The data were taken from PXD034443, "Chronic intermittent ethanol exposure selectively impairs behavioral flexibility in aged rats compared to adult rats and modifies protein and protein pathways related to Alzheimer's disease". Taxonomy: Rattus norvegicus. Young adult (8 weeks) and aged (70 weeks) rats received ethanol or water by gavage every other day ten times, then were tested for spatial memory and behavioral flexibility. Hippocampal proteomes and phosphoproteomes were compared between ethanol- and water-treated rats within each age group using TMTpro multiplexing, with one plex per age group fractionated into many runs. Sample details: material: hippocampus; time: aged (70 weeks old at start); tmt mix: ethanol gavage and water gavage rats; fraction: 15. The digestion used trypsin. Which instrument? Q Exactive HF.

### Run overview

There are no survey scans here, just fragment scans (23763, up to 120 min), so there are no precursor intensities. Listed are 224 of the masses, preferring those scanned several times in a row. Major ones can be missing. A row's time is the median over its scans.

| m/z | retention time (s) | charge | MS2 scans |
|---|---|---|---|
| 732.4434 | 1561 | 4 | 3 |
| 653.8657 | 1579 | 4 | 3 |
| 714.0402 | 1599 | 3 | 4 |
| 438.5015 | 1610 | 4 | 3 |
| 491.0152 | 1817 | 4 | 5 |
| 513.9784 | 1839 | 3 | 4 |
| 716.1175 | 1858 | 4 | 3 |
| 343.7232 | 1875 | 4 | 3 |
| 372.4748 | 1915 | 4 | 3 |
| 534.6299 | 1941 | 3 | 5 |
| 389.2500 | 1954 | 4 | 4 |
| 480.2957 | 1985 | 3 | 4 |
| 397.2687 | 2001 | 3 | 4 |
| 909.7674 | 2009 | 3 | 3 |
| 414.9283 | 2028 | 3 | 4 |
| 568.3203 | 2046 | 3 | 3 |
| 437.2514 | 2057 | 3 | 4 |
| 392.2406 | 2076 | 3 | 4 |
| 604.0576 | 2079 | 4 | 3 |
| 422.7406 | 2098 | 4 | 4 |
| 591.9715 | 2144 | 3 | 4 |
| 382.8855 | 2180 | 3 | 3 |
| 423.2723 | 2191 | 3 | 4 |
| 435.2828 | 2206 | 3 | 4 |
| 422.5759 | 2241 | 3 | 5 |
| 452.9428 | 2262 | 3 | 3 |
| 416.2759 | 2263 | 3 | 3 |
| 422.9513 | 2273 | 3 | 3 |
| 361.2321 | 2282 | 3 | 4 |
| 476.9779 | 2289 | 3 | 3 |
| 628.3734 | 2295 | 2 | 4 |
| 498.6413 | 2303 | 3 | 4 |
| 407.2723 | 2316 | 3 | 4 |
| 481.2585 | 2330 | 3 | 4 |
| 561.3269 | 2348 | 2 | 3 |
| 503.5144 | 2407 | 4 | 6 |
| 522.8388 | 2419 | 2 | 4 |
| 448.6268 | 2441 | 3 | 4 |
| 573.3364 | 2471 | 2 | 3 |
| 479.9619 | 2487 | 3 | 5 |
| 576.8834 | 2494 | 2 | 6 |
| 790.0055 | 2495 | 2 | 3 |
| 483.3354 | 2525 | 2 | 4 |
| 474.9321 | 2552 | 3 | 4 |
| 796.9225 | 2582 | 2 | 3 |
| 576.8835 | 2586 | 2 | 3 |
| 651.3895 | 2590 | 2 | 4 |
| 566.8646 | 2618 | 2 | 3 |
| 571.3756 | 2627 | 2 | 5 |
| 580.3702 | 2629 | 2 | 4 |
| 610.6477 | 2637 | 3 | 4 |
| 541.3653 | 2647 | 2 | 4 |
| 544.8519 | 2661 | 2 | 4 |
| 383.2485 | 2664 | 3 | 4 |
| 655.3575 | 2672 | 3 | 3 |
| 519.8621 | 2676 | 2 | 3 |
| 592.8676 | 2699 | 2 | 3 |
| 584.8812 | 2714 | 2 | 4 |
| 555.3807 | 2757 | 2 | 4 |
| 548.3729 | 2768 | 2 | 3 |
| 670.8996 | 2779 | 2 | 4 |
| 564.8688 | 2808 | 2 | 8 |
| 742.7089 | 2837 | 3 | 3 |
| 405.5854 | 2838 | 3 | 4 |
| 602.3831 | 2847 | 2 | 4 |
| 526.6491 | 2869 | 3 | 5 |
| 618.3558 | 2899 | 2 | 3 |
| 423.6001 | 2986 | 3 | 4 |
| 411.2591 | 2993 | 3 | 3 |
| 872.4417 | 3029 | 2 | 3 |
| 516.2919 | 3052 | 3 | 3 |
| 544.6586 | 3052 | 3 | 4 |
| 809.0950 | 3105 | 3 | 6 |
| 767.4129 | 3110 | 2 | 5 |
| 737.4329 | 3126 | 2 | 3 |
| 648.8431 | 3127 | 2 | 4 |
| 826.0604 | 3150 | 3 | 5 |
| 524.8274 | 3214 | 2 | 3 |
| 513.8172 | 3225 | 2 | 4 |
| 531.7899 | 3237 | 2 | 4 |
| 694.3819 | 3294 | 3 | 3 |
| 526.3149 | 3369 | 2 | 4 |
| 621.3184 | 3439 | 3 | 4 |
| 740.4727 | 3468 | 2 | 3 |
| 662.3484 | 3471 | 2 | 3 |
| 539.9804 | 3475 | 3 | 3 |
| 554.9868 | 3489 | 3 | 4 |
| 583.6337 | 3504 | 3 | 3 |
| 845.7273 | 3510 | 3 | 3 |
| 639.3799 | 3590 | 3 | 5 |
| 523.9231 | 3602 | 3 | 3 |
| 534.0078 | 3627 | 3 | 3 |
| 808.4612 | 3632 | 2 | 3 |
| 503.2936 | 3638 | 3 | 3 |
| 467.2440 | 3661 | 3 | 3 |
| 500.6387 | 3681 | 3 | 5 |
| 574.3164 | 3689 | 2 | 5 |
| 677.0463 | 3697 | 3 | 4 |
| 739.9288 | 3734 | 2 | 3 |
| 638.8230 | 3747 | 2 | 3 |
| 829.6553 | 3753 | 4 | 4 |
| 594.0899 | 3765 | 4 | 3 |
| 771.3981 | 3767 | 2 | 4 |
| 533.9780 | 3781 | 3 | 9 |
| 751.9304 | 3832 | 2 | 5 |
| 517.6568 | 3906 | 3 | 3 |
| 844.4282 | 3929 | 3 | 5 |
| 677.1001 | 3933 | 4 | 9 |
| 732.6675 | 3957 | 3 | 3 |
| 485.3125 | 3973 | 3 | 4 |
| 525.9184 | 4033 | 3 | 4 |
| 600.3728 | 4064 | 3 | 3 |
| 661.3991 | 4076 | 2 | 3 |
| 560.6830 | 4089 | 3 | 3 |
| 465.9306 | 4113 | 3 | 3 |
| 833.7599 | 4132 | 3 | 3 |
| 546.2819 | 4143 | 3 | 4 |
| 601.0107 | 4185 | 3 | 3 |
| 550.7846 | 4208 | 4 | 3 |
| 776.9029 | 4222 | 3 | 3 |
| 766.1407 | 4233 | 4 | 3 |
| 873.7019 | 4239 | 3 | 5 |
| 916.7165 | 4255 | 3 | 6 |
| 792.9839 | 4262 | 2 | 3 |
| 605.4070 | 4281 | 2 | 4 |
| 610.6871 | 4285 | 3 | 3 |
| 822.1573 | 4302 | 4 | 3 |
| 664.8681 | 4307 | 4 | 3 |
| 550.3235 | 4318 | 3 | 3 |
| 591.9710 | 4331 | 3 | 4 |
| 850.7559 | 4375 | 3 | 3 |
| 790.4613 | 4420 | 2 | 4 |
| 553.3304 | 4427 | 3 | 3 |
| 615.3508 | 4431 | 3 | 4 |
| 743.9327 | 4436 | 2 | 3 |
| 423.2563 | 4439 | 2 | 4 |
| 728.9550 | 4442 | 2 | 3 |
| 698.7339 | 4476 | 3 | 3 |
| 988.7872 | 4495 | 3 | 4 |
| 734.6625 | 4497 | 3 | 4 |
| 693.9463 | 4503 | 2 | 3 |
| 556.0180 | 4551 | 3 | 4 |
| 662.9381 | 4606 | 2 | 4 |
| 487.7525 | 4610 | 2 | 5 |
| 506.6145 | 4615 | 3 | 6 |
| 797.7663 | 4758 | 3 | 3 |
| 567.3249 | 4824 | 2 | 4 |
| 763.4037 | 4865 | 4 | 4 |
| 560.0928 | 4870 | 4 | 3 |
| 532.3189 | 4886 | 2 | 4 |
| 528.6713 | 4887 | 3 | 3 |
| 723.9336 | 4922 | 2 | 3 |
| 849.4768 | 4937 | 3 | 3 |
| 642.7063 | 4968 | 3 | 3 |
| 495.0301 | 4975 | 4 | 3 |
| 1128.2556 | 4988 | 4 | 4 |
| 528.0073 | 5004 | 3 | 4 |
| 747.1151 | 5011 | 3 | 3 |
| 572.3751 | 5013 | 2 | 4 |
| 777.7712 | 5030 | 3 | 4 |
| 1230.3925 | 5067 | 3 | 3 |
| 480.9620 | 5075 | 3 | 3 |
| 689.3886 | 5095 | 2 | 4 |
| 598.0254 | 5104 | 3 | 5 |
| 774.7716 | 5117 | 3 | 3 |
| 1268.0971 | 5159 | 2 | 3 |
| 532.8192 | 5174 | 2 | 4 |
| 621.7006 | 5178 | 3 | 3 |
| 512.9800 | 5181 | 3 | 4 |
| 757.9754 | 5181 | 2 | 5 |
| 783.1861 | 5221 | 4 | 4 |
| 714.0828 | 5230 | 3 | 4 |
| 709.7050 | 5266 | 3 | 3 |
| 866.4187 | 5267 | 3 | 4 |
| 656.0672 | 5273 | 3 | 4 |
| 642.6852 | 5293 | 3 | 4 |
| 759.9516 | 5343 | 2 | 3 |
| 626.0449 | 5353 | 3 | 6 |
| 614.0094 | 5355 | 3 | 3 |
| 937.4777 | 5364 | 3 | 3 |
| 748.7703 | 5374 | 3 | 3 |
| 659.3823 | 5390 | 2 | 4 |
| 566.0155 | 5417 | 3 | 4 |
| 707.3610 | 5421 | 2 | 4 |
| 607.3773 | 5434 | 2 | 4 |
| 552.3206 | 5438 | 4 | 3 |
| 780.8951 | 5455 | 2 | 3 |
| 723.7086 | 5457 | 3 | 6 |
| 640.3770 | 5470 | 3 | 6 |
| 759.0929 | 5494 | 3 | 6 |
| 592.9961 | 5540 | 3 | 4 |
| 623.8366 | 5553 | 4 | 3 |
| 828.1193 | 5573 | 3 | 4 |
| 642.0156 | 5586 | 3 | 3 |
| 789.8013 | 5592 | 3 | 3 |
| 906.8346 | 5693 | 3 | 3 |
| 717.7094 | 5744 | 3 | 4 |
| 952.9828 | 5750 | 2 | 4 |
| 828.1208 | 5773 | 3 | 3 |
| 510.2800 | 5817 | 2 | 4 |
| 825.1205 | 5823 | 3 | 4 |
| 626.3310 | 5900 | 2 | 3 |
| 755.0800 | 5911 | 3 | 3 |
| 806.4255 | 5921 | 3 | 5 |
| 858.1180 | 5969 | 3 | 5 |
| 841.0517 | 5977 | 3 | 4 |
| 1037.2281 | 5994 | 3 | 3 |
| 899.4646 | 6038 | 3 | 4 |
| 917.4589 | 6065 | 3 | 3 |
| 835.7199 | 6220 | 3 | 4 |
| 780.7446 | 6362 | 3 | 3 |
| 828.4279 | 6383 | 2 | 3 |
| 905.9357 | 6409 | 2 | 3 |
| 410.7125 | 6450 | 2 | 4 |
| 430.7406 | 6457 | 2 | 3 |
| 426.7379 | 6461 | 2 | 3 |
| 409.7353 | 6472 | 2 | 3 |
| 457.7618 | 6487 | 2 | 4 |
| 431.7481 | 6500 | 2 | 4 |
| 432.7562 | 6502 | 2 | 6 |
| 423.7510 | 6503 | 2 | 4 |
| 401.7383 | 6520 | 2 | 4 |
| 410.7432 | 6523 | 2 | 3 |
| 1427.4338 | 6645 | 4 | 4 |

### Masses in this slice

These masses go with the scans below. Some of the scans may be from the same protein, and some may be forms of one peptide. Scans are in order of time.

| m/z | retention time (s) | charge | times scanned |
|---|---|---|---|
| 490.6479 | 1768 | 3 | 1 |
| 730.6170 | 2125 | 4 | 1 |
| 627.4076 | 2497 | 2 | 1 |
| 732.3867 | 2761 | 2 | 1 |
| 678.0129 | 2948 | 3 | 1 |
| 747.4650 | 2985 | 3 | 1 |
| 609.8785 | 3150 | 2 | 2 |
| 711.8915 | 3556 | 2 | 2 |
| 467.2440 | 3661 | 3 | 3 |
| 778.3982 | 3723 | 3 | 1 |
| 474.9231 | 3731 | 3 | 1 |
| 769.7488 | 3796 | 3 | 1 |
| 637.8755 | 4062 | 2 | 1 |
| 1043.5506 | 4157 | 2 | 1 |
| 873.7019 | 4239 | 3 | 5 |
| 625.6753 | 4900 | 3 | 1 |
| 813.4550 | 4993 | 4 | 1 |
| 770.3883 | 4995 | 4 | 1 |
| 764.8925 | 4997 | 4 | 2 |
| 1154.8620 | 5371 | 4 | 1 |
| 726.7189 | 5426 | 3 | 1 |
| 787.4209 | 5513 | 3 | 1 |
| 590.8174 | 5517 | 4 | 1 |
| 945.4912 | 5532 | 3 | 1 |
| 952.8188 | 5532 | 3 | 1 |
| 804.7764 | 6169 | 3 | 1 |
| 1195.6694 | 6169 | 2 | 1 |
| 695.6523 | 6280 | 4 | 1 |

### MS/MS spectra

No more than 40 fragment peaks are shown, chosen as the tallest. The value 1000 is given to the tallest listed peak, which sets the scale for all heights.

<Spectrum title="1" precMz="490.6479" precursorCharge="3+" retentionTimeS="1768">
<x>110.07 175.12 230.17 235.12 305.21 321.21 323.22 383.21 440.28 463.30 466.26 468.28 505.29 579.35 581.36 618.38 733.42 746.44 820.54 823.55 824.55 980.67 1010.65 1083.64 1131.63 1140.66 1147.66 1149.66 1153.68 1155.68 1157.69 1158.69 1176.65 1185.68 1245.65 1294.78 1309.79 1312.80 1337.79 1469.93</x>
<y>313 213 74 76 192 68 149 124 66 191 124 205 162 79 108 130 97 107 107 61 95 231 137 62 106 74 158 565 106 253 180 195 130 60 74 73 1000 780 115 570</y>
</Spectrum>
Likeliest peptide: (tmtpro)-K(tmtpro)TATITAR 0.90
Matched peaks: y1 175.12, y7 733.42, b4 1010.65, b2-H2O 820.54, precursor 1469.93, tag ion 305.21

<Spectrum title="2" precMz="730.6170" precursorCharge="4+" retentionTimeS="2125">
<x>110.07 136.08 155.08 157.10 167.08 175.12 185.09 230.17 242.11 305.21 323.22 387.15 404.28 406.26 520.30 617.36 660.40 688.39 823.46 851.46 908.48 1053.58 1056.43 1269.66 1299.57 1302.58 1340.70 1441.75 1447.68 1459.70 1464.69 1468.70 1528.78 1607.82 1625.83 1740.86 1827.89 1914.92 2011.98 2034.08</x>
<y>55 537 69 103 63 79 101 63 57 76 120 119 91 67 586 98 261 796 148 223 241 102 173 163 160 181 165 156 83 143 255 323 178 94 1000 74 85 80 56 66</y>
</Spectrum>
Likeliest peptide: (tmtpro)-TGGPAYGPSSDPSTASETESEK(tmtpro)R 0.99
Matched peaks: y1 175.12, y6 1053.58, y8 1269.66, y9 1340.70, y10 1441.75, y11 1528.78, y12 1625.83, y13 1740.86, y14 1827.89, y15 1914.92, y16 2011.98, b1 406.26, b3 520.30, b4 617.36, b5 688.39, b6 851.46, b7 908.48, y12-H2O 1607.82, a5 660.40, a6 823.46, int(GP) 155.08, int(PS-CO) 157.10, int(PS-H2O) 167.08, int(PS) 185.09, int(GPS) 242.11, int(PSSD) 387.15, imm(Y) 136.08, tag ion 305.21

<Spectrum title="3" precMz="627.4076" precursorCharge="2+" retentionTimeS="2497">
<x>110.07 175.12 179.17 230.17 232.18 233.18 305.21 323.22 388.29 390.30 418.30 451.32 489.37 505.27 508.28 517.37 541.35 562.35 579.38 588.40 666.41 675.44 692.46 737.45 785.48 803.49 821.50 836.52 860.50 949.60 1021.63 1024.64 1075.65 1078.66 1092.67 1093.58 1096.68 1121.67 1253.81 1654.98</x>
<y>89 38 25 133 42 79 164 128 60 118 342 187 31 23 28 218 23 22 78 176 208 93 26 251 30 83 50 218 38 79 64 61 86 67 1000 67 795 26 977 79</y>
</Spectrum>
Likeliest peptide: unassigned

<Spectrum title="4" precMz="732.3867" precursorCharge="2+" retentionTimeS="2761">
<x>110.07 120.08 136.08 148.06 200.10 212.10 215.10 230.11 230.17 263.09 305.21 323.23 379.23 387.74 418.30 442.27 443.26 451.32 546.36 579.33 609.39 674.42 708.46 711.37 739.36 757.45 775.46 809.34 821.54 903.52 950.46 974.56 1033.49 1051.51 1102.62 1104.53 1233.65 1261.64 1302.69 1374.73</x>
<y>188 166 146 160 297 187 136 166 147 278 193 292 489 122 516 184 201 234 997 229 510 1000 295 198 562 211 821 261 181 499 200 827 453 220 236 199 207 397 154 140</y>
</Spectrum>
Likeliest peptide: (tmtpro)-LQQTQAQVDE 0.99
Matched peaks: y1 148.06, y2 263.09, b1 418.30, b2 546.36, b3 674.42, b4 775.46, b5 903.52, b6 974.56, b7 1102.62, b4-H2O 757.45, int(QA) 200.10, int(QT-H2O) 212.10, int(VD) 215.10, int(QT) 230.11, tag ion 305.21

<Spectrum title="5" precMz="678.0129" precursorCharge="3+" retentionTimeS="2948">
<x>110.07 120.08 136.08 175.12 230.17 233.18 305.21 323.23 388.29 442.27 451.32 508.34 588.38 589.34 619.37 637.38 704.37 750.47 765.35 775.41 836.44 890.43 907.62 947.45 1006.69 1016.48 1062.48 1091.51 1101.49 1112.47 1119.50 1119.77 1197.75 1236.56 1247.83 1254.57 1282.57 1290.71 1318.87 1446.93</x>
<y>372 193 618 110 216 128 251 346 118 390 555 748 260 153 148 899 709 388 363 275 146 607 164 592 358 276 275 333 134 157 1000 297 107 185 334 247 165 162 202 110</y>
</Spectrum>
Likeliest peptide: (tmtpro)-HFDADGN(deam)GYIEGK(tmtpro) 0.98
Matched peaks: y1 451.32, y2 508.34, y3 637.38, y4 750.47, b1 442.27, b2 589.34, b3 704.37, b4 775.41, b5 890.43, b6 947.45, b7 1062.48, b8 1119.50, b9 1282.57, y3-H2O 619.37, b8-H2O 1101.49, a8 1091.51, a9 1254.57, imm(H) 110.07, imm(F) 120.08, imm(Y) 136.08, tag ion 305.21

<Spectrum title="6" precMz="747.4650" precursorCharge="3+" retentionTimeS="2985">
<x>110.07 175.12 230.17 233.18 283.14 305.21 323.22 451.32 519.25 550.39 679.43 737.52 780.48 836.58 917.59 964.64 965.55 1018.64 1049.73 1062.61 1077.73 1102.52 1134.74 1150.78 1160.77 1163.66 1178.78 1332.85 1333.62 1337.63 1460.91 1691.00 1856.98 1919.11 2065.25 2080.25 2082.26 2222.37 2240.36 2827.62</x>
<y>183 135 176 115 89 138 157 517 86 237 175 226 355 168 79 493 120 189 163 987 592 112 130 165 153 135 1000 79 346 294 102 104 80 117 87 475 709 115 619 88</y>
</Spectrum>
Likeliest peptide: (tmtpro)-K(tmtpro)VQLTPGQTEVK(tmtpro) 0.99
Matched peaks: y1 451.32, y2 550.39, y3 679.43, y4 780.48, y6 965.55, y7 1062.61, y8 1163.66, b1 737.52, b2 836.58, b3 964.64, b4 1077.73, b5 1178.78, b7 1332.85, b8 1460.91, b10 1691.00, b5-H2O 1160.77, a4 1049.73, a5 1150.78, int(PGQ) 283.14, tag ion 305.21

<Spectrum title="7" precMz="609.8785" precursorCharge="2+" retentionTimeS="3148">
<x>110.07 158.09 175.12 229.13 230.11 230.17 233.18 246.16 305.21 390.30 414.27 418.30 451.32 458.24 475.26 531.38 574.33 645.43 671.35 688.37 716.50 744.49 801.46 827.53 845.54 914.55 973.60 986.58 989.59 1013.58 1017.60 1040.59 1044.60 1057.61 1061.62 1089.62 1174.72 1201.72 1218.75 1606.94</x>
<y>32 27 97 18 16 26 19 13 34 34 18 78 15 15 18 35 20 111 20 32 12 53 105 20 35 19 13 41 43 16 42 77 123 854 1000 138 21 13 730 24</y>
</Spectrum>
Likeliest peptide: (tmtpro)-ILNVTQAR 0.99
Matched peaks: y1 175.12, y2 246.16, y4 475.26, y5 574.33, y6 688.37, y7 801.46, b1 418.30, b2 531.38, b3 645.43, b4 744.49, b5 845.54, b6 973.60, y1-NH3 158.09, y2-NH3 229.13, y4-NH3 458.24, y6-NH3 671.35, b5-H2O 827.53, a1 390.30, a4 716.50, precursor 1218.75, tag ion 305.21

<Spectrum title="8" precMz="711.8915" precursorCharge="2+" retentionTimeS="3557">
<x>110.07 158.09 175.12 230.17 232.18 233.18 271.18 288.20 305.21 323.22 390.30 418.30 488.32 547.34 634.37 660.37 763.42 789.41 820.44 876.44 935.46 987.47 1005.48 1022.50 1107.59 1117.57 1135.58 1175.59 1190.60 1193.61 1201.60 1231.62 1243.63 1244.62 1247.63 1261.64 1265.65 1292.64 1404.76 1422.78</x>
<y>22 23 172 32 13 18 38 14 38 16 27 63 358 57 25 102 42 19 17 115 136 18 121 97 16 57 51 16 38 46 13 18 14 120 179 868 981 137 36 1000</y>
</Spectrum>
Likeliest peptide: (tmtpro)-LESEGDSLLR 0.99
Matched peaks: y1 175.12, y2 288.20, y4 488.32, y6 660.37, y7 789.41, y8 876.44, y9 1005.48, b1 418.30, b2 547.34, b3 634.37, b4 763.42, b5 820.44, b6 935.46, b7 1022.50, b8 1135.58, y1-NH3 158.09, y2-NH3 271.18, y9-H2O 987.47, b8-H2O 1117.57, a1 390.30, a8 1107.59, precursor 1422.78, tag ion 305.21

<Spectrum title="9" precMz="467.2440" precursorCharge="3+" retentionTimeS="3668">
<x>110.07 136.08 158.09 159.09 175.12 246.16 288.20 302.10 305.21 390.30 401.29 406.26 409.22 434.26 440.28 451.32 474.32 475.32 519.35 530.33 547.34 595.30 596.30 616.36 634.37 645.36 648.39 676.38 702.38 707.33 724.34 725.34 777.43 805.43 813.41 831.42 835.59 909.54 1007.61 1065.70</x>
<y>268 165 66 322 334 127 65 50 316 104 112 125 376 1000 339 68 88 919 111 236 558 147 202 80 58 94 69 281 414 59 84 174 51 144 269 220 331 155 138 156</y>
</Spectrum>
Likeliest peptide: (tmtpro)-ELEEWYAR 0.99
Matched peaks: y1 175.12, y2 246.16, y3 409.22, y4 595.30, y5 724.34, b1 434.26, b2 547.34, b3 676.38, b4 805.43, y1-NH3 158.09, a1 406.26, a2 519.35, a3 648.39, a4 777.43, imm(Y) 136.08, imm(W) 159.09, tag ion 305.21

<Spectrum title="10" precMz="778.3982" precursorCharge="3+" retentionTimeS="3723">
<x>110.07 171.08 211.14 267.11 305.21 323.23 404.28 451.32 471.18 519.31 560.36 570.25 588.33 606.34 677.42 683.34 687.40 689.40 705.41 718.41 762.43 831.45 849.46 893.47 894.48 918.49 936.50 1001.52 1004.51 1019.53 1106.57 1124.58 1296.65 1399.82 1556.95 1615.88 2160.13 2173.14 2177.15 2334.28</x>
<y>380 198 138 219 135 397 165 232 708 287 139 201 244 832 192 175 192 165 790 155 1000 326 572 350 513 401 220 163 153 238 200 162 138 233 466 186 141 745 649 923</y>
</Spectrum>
Likeliest peptide: (tmtpro)-VN(deam)SVGSSTSSTQPLLVHEDA 0.99
Matched peaks: y4 471.18, y5 570.25, y6 683.34, y8 893.47, y12 1296.65, b1 404.28, b2 519.31, b3 606.34, b4 705.41, b5 762.43, b6 849.46, b7 936.50, b9 1124.58, y9-NH3 1004.51, b3-H2O 588.33, b4-H2O 687.40, b6-H2O 831.45, b7-H2O 918.49, b8-H2O 1019.53, b9-H2O 1106.57, a4 677.42, int(PL) 211.14, int(HE) 267.11, int(PLLVH) 560.36, int(PLLVHE) 689.40, imm(H) 110.07, tag ion 305.21

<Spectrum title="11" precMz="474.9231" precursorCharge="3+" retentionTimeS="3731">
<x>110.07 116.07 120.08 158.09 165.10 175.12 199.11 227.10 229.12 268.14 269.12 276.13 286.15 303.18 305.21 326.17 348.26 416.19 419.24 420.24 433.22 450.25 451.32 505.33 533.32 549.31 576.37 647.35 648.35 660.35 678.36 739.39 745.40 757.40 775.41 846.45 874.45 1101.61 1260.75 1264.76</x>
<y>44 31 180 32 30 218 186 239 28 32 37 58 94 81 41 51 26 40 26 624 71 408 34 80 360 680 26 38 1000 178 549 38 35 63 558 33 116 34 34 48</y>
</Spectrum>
Likeliest peptide: (tmtpro)-DLDPEVFQR 0.99
Matched peaks: y1 175.12, y2 303.18, y3 450.25, y4 549.31, y5 678.36, y6 775.41, b1 420.24, b2 533.32, b3 648.35, b4 745.40, b5 874.45, y1-NH3 158.09, y2-NH3 286.15, y3-NH3 433.22, y5-H2O 660.35, y6-H2O 757.40, a2 505.33, a5 846.45, int(PE-CO) 199.11, int(PE) 227.10, int(LD) 229.12, int(FQ) 276.13, int(LDP) 326.17, imm(F) 120.08, tag ion 305.21

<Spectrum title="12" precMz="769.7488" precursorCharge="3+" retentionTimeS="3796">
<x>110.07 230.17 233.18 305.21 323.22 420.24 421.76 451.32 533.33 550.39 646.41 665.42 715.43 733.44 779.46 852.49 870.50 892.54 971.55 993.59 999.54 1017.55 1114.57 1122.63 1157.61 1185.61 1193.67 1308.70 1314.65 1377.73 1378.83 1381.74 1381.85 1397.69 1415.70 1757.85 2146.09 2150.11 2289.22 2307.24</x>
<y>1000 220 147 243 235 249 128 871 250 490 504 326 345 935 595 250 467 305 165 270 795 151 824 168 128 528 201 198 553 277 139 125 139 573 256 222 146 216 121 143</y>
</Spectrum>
Likeliest peptide: (tmtpro)-DLLSHEN(deam)AETLNDVK(tmtpro) 0.99
Matched peaks: y1 451.32, y2 550.39, y3 665.42, y4 779.46, y5 892.54, y6 993.59, y7 1122.63, y8 1193.67, y9 1308.70, b1 420.24, b2 533.33, b3 646.41, b4 733.44, b5 870.50, b6 999.54, b7 1114.57, b8 1185.61, b9 1314.65, b10 1415.70, b13 1757.85, b4-H2O 715.43, b5-H2O 852.49, b10-H2O 1397.69, a6 971.55, a8 1157.61, precursor 2307.24, imm(H) 110.07, tag ion 305.21

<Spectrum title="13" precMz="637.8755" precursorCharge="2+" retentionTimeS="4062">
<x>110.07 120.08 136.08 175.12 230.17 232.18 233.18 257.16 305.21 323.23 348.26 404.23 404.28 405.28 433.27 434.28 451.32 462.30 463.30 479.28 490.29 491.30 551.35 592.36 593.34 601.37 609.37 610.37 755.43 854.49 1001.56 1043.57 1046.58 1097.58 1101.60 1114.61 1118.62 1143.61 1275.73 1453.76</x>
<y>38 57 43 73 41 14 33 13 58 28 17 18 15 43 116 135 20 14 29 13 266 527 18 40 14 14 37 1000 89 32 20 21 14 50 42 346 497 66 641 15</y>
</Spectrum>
Likeliest peptide: (tmtpro)-SSIYVFVR 0.90
Matched peaks: y1 175.12, b2 479.28, b3 592.36, b4 755.43, b5 854.49, b6 1001.56, y2-NH3 257.16, y3-NH3 404.23, imm(F) 120.08, imm(Y) 136.08, tag ion 305.21

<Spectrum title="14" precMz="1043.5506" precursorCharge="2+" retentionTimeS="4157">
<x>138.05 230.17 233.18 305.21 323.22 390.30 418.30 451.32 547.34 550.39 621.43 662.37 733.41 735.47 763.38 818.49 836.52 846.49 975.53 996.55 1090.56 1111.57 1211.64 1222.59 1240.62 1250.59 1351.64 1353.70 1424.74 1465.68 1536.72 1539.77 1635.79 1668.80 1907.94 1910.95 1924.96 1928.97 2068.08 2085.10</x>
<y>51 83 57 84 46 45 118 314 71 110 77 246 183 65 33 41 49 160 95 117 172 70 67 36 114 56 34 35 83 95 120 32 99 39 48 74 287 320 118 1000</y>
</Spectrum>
Likeliest peptide: (tmtpro)-LEDAIEDC(cam)TNAVK(tmtpro) 0.99
Matched peaks: y1 451.32, y2 550.39, y3 621.43, y4 735.47, y5 836.52, y6 996.55, y7 1111.57, y8 1240.62, y9 1353.70, y10 1424.74, y11 1539.77, y12 1668.80, b1 418.30, b2 547.34, b3 662.37, b4 733.41, b5 846.49, b6 975.53, b7 1090.56, b8 1250.59, b9 1351.64, b10 1465.68, b11 1536.72, b12 1635.79, a1 390.30, a5 818.49, a8 1222.59, tag ion 305.21

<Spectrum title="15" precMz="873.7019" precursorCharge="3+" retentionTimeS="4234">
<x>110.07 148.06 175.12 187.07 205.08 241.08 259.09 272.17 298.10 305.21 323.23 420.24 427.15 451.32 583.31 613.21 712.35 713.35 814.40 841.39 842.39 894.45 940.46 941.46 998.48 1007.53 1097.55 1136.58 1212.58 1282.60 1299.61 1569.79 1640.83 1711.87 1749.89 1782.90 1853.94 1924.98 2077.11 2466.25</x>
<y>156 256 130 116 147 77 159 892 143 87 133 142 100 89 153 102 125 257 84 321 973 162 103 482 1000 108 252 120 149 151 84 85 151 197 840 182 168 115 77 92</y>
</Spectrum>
Likeliest peptide: no peptide assigned

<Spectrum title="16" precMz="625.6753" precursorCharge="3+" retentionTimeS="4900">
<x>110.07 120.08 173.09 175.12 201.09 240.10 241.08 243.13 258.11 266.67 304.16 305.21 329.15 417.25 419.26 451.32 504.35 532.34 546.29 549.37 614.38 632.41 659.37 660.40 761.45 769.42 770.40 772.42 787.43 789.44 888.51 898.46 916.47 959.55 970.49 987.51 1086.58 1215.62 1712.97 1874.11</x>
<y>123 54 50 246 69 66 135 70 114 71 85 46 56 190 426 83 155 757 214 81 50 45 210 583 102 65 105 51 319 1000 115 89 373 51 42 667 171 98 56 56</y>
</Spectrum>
Likeliest peptide: (tmtpro)-GGLQEVAEQLELER 0.99
Matched peaks: y1 175.12, y2 304.16, y3 417.25, y4 546.29, y5 659.37, y6 787.43, y7 916.47, y8 987.51, y9 1086.58, y10 1215.62, b2 419.26, b3 532.34, b4 660.40, b5 789.44, b6 888.51, b7 959.55, y6-H2O 769.42, y6-NH3 770.40, y7-H2O 898.46, y8-NH3 970.49, b5-NH3 772.42, a3 504.35, a4 632.41, a5 761.45, int(AE-CO) 173.09, int(AE) 201.09, int(QE-H2O) 240.10, int(LE) 243.13, int(QE) 258.11, int(AEQ) 329.15, tag ion 305.21

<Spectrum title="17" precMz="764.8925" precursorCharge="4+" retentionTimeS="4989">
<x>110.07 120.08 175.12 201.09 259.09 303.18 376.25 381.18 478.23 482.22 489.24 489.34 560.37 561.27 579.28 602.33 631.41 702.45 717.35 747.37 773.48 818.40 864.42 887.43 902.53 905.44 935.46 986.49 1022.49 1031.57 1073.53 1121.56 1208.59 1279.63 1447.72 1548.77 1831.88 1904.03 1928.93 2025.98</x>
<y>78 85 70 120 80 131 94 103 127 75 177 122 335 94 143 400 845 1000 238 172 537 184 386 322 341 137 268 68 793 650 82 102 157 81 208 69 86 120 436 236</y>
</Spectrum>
Likeliest peptide: (tmtpro)-ALAAAAEEPPPADTPAASVSAFDLGEQR 0.99
Matched peaks: y1 175.12, y2 303.18, y4 489.24, y5 602.33, y6 717.35, y7 864.42, y8 935.46, y9 1022.49, y10 1121.56, y11 1208.59, y12 1279.63, y14 1447.72, y15 1548.77, y18 1831.88, y19 1928.93, y20 2025.98, b1 376.25, b2 489.34, b3 560.37, b4 631.41, b5 702.45, b6 773.48, b7 902.53, b8 1031.57, int(AE) 201.09, int(EE) 259.09, int(PPAD) 381.18, int(PPPAD) 478.23, int(PPADT) 482.22, int(PPPADT) 579.28, imm(F) 120.08

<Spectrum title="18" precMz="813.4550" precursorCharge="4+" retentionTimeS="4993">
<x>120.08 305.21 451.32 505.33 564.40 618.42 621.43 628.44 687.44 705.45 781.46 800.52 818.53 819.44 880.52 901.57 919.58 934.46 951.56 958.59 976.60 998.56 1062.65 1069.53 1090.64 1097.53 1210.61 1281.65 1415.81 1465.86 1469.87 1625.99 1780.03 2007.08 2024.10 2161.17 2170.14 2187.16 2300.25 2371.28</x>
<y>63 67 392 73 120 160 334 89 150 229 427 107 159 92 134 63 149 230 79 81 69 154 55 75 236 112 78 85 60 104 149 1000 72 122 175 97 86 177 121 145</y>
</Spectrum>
Likeliest peptide: (tmtpro)-TVLSLTGNPC(cam)K(tmtpro)EDYLAVC(cam)GLK(tmtpro) 0.99
Matched peaks: y1 451.32, y2 564.40, y3 621.43, y4 781.46, y5 880.52, y6 951.56, y13 2161.17, b2 505.33, b3 618.42, b4 705.45, b5 818.53, b6 919.58, b7 976.60, b8 1090.64, b11 1780.03, b13 2024.10, b14 2187.16, b15 2300.25, b16 2371.28, b4-H2O 687.44, b5-H2O 800.52, b6-H2O 901.57, b7-H2O 958.59, b13-NH3 2007.08, b14-NH3 2170.14, a8 1062.65, int(PC(cam)K(tmtpro)E) 819.44, int(PC(cam)K(tmtpro)ED) 934.46, int(PC(cam)K(tmtpro)EDY) 1097.53, tag ion 305.21

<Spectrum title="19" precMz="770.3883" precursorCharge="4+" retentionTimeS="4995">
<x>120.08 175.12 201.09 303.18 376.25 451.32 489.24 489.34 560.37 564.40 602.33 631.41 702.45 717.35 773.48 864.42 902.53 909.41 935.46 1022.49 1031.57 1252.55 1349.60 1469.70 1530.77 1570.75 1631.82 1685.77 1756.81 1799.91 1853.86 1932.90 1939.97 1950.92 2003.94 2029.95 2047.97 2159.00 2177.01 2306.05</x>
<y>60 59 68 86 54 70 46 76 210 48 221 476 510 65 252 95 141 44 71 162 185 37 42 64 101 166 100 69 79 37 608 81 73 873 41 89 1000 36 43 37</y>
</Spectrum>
Compared with scan 17, this peptide measures about 21.98 Da heavier. Recurring here: scan 17's y1, y2, y4, y5, y6, y7, y8 and y9. Shifted by that mass: that scan's y18 to 1853.86, y19 to 1950.92, y20 to 2047.97.
Likeliest peptide: (tmtpro)-ALAAAAEEPPPADTPAASVSAFDLGEQR and a sodium ion in place of a proton (+21.982 Da), position not fixed by the fragments 0.90
Matched peaks: y1 175.12, y2 303.18, y4 489.24, y5 602.33, y6 717.35, y7 864.42, y8 935.46, y9 1022.49, y16 1685.77, y17 1756.81, y18 1853.86, y19 1950.92, y20 2047.97, y21 2177.01, y22 2306.05, b1 376.25, b2 489.34, b3 560.37, b4 631.41, b5 702.45, b6 773.48, b7 902.53, b8 1031.57, b13 1530.77, b14 1631.82, b16 1799.91, y19-H2O 1932.90, y20-H2O 2029.95, y21-H2O 2159.00, b18-H2O 1939.97, int(AE) 201.09, imm(F) 120.08

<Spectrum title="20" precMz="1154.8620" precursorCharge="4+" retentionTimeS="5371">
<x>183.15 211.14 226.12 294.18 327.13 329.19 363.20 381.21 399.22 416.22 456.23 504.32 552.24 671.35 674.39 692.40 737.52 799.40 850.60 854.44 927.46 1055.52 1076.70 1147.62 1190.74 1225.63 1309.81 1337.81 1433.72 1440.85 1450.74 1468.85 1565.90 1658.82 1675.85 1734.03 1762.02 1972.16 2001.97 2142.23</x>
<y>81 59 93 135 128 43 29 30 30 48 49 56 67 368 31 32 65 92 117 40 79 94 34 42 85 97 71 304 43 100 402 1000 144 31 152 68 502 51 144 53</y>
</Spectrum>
Likeliest peptide: (tmtpro)-K(tmtpro)LPENFMPPVPITSPIMNPGGDPQPQGLQQQPSASGPR 0.99
Matched peaks: y3 329.19, y4 416.22, y7 671.35, y8 799.40, y9 927.46, y10 1055.52, y12 1225.63, y14 1450.74, y16 1675.85, y20 2001.97, b1 737.52, b2 850.60, b4 1076.70, b5 1190.74, b6 1337.81, b7 1468.85, b8 1565.90, b10 1762.02, b12 1972.16, y14-NH3 1433.72, y16-NH3 1658.82, b14-H2O 2142.23, a6 1309.81, a7 1440.85, a10 1734.03, int(LP-CO) 183.15, int(LP) 211.14, int(PQ) 226.12, int(PPV) 294.18, int(PGGD) 327.13, int(PITS) 399.22, int(PIMN) 456.23, int(PPVPI) 504.32, int(PGGDPQ) 552.24

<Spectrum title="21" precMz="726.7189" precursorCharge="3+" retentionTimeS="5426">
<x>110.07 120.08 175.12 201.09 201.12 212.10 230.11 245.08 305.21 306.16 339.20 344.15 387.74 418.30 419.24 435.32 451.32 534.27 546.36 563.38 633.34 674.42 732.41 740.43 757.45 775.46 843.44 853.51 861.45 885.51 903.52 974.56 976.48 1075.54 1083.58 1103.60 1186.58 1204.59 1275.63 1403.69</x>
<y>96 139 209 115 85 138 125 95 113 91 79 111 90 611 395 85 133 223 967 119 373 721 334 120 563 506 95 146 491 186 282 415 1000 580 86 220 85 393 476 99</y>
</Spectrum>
Against scan 4, the neutral mass is about 714.38 Da heavier. The peaks in common include scan 4's b1, b2, b3, b4, b5 and b6.
Likeliest peptide: (tmtpro)-LQQTQAQ(deam)VDEVVDIMR 0.99
Matched peaks: y1 175.12, y2 306.16, y3 419.24, y4 534.27, y5 633.34, y6 732.41, y7 861.45, y8 976.48, y9 1075.54, y10 1204.59, y11 1275.63, y12 1403.69, b1 418.30, b2 546.36, b3 674.42, b4 775.46, b5 903.52, b6 974.56, b7 1103.60, y7-H2O 843.44, y10-H2O 1186.58, b4-H2O 757.45, b5-H2O 885.51, int(AQ(deam)) 201.09, int(QT-H2O) 212.10, int(QT) 230.11, int(DE) 245.08, int(Q(deam)VD) 344.15, tag ion 305.21

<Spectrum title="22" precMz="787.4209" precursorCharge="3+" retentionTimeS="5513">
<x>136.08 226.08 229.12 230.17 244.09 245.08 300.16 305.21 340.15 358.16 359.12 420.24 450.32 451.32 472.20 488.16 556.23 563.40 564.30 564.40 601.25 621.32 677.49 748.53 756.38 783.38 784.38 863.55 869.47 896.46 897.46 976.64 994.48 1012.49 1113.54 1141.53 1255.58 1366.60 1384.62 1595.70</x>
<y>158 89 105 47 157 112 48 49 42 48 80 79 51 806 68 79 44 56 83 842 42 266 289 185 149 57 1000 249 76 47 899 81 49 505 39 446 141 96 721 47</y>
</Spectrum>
Likeliest peptide: (tmtpro)-DGSGYIDENELDALLK(tmtpro) 0.99
Matched peaks: y1 451.32, y2 564.40, y3 677.49, y4 748.53, y5 863.55, y6 976.64, b1 420.24, b3 564.30, b4 621.32, b5 784.38, b6 897.46, b7 1012.49, b8 1141.53, b9 1255.58, b10 1384.62, b7-H2O 994.48, b10-H2O 1366.60, b12-NH3 1595.70, a5 756.38, a6 869.47, a8 1113.54, int(EN-H2O) 226.08, int(ID) 229.12, int(EN) 244.09, int(DE) 245.08, int(LDA) 300.16, int(IDE-H2O) 340.15, int(IDE) 358.16, int(DEN) 359.12, int(IDEN) 472.20, int(DENE) 488.16, imm(Y) 136.08, tag ion 305.21

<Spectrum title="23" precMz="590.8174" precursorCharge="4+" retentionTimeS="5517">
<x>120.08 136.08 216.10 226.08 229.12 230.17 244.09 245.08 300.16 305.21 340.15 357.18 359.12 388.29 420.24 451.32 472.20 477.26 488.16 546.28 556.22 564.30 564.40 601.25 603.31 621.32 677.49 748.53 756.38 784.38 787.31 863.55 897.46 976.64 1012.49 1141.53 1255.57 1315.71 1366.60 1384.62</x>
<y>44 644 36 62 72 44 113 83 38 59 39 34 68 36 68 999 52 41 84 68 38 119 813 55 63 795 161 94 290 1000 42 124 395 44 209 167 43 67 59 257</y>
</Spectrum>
The same neutral mass as scan 22, at another charge and at about the same time. The peaks in common include scan 22's b9, b10, y1, y2, y3, y4, y5 and y6.
Likeliest peptide: (tmtpro)-DGSGYIDENELDALLK(tmtpro) 0.99
Matched peaks: y1 451.32, y2 564.40, y3 677.49, y4 748.53, y5 863.55, y6 976.64, b1 420.24, b2 477.26, b3 564.30, b4 621.32, b5 784.38, b6 897.46, b7 1012.49, b8 1141.53, b9 1255.57, b10 1384.62, b3-H2O 546.28, b4-H2O 603.31, b10-H2O 1366.60, a5 756.38, int(EN-CO) 216.10, int(EN-H2O) 226.08, int(ID) 229.12, int(EN) 244.09, int(DE) 245.08, int(LDA) 300.16, int(NEL) 357.18, int(DEN) 359.12, int(IDEN) 472.20, int(DENE) 488.16, imm(Y) 136.08, tag ion 305.21

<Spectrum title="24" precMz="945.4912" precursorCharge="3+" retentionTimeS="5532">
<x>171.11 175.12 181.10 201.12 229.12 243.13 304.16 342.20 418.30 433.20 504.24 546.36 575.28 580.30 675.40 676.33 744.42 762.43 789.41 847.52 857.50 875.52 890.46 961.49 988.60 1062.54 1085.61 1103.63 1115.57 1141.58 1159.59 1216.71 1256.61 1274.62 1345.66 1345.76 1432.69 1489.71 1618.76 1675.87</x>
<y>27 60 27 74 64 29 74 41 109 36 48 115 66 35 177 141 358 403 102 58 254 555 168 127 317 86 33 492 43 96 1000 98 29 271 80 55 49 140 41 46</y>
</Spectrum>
Likeliest peptide: (tmtpro)-IQESLIDLEGSADPTATLTAAEER 0.99
Matched peaks: y1 175.12, y2 304.16, y3 433.20, y4 504.24, y5 575.28, y6 676.33, y7 789.41, y8 890.46, y9 961.49, y10 1062.54, y11 1159.59, y11 2+ 580.30, y12 1274.62, y13 1345.66, y14 1432.69, y15 1489.71, y16 1618.76, b1 418.30, b2 546.36, b3 675.40, b4 762.43, b5 875.52, b6 988.60, b7 1103.63, b8 1216.71, b9 1345.76, b13 1675.87, y11-H2O 1141.58, y12-H2O 1256.61, b4-H2O 744.42, b5-H2O 857.50, b7-H2O 1085.61, a5 847.52, int(SL) 201.12, int(ID) 229.12, int(LE) 243.13, int(LID) 342.20

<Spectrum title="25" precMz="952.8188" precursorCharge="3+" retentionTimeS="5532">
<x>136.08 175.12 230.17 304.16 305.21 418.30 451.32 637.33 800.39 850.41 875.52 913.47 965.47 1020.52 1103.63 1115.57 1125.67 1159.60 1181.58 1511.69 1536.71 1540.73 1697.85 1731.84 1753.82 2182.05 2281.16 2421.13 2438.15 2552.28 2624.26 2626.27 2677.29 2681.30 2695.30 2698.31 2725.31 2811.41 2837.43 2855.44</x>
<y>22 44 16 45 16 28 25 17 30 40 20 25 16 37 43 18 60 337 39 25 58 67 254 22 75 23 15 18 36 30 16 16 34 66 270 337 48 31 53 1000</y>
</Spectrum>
Likeliest peptide: (tmtpro)-IQESLIDLEGSADPTATLTAAEER with a sodium ion in place of a proton (+21.982 Da); the site is not settled 0.40
Matched peaks: y1 175.12, y2 304.16, y11 1159.60, y17 1753.82, y21 2182.05, b1 418.30, b5 875.52, b7 1103.63, b13 1697.85, y23-H2O 2421.13, tag ion 305.21

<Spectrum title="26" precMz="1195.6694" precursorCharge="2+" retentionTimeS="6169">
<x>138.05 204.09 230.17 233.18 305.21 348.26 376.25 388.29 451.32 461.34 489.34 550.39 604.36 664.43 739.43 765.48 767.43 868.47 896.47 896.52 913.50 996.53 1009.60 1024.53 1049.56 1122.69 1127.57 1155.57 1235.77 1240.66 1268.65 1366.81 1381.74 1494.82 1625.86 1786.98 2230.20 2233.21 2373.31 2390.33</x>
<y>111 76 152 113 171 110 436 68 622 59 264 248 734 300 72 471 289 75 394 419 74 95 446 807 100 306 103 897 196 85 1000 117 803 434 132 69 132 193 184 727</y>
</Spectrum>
Likeliest peptide: (tmtpro)-AIDYEQMLLLMTNVK(tmtpro) 0.99
Matched peaks: y1 451.32, y2 550.39, y3 664.43, y4 765.48, y5 896.52, y6 1009.60, y7 1122.69, y8 1235.77, y9 1366.81, y12 1786.98, b1 376.25, b2 489.34, b3 604.36, b4 767.43, b5 896.47, b6 1024.53, b7 1155.57, b8 1268.65, b9 1381.74, b10 1494.82, b11 1625.86, a1 348.26, a2 461.34, a4 739.43, a5 868.47, a6 996.53, a7 1127.57, a8 1240.66, precursor 2390.33, tag ion 305.21

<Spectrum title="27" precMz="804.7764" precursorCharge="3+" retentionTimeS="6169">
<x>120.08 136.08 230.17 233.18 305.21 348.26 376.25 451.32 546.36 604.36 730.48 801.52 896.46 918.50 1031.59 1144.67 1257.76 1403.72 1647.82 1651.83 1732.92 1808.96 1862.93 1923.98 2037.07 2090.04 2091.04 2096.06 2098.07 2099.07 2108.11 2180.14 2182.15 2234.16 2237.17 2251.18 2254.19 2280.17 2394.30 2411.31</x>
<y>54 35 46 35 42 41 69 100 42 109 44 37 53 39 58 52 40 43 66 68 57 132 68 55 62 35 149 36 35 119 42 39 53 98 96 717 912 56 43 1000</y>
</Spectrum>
Likeliest peptide: unidentified

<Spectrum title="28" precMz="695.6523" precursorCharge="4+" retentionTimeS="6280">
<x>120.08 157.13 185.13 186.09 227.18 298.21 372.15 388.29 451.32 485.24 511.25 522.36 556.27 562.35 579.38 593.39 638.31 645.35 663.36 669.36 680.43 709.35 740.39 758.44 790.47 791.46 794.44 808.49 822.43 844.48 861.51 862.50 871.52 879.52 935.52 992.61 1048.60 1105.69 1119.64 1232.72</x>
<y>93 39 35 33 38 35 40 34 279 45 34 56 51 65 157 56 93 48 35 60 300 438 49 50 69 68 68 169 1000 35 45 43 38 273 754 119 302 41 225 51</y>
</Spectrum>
Likeliest peptide: (tmtpro)-M(ox)ADAIILAIAGGQELLAQTQK(tmtpro) 0.99
Matched peaks: y1 451.32, y2 579.38, y3 680.43, y4 808.49, y5 879.52, y6 992.61, y7 1105.69, b3 638.31, b4 709.35, b5 822.43, b6 935.52, b7 1048.60, b8 1119.64, b9 1232.72, y2-NH3 562.35, y4-H2O 790.47, y4-NH3 791.46, y5-H2O 861.51, y5-NH3 862.50, b4-CH4SO 645.35, b5-CH4SO 758.44, b6-CH4SO 871.52, a5 794.44, int(AI-CO) 157.13, int(AI) 185.13, int(GQ) 186.09, int(II) 227.18, int(AII) 298.21, int(GGQE) 372.15

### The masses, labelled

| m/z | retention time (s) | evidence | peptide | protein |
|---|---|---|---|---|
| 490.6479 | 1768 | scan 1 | (tmtpro)-K(tmtpro)TATITAR | Ubr4 |
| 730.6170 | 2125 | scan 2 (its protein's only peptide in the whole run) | (tmtpro)-TGGPAYGPSSDPSTASETESEK(tmtpro)R | Fxr2 (rests on one peptide) |
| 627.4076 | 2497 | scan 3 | unassigned | - |
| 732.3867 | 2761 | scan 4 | (tmtpro)-LQQTQAQVDE | Vamp2 |
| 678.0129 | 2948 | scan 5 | (tmtpro)-HFDADGN(deam)GYIEGK(tmtpro) | Calb2 |
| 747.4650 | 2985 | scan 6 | (tmtpro)-K(tmtpro)VQLTPGQTEVK(tmtpro) | Ubr4 |
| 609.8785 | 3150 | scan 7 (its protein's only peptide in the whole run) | (tmtpro)-ILNVTQAR | Tmem126a (rests on one peptide) |
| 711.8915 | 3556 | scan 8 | (tmtpro)-LESEGDSLLR | Sec31a |
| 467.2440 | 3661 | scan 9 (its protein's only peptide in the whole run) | (tmtpro)-ELEEWYAR | Clta (rests on one peptide) |
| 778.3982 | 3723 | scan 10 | (tmtpro)-VN(deam)SVGSSTSSTQPLLVHEDA | Kit |
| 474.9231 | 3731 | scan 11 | (tmtpro)-DLDPEVFQR | Ubr4 |
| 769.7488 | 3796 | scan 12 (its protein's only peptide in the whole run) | (tmtpro)-DLLSHEN(deam)AETLNDVK(tmtpro) | Mcu (rests on one peptide) |
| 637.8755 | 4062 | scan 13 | (tmtpro)-SSIYVFVR | Kit |
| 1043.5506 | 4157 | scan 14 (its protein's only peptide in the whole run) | (tmtpro)-LEDAIEDC(cam)TNAVK(tmtpro) | Dnajc7 (rests on one peptide) |
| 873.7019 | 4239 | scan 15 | unassigned | - |
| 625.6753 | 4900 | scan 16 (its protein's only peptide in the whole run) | (tmtpro)-GGLQEVAEQLELER | Cnot7 (rests on one peptide) |
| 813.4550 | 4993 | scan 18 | (tmtpro)-TVLSLTGNPC(cam)K(tmtpro)EDYLAVC(cam)GLK(tmtpro) | Ubr4 |
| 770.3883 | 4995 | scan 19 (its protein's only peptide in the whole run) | (tmtpro)-ALAAAAEEPPPADTPAASVSAFDLGEQR + a sodium ion in place of a proton (+21.982 Da) (site open) | Cenpv (rests on one peptide) |
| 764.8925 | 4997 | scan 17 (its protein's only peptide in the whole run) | (tmtpro)-ALAAAAEEPPPADTPAASVSAFDLGEQR | Cenpv (rests on one peptide) |
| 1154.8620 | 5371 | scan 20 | (tmtpro)-K(tmtpro)LPENFMPPVPITSPIMNPGGDPQPQGLQQQPSASGPR | Sec31a |
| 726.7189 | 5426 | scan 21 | (tmtpro)-LQQTQAQ(deam)VDEVVDIMR | Vamp2 |
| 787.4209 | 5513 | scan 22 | (tmtpro)-DGSGYIDENELDALLK(tmtpro) | Calb2 |
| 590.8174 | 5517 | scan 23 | (tmtpro)-DGSGYIDENELDALLK(tmtpro) | Calb2 |
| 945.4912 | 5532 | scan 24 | (tmtpro)-IQESLIDLEGSADPTATLTAAEER | Vps50 |
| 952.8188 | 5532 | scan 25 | (tmtpro)-IQESLIDLEGSADPTATLTAAEER + a sodium ion in place of a proton (+21.982 Da) (site open) (only a guess) | Vps50, if the peptide is right |
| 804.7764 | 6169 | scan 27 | unassigned | - |
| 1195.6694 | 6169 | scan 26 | (tmtpro)-AIDYEQMLLLMTNVK(tmtpro) | Vps50 |
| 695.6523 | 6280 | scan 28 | (tmtpro)-M(ox)ADAIILAIAGGQELLAQTQK(tmtpro) | Sec31a |

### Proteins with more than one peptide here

- Scans 1, 6, 11 and 18: 4 peptides of E3 ubiquitin-protein ligase UBR4 (Ubr4, Q2TL32). These scans cover residues 1953-1973, 2273-2280, 2564-2572 and 3628-3639 of its 5194 residues.
- Scans 4 and 21: 2 peptides of Vesicle-associated membrane protein 2 (Vamp2, P63045). These scans cover residues 32-47 of its 116 residues.
- Scans 5, 22 and 23: 2 peptides of Calretinin (Calb2, P47728). These scans cover residues 27-39 and 210-225 of its 271 residues.
- Scans 8, 20 and 28: 3 peptides of Protein transport protein Sec31A (Sec31a, Q9Z2Q1). These scans cover residues 595-615, 676-685 and 1038-1075 of its 1249 residues.
- Scans 10 and 13: 2 peptides of Mast/stem cell growth factor receptor (Kit, Q63116). These scans cover residues 105-112 and 959-978 of its 978 residues.
- Scans 24 and 26: 2 peptides of Syndetin (Vps50, F1LSG8). These scans cover residues 679-702 and 788-802 of its 964 residues. Scan 25 may belong here too.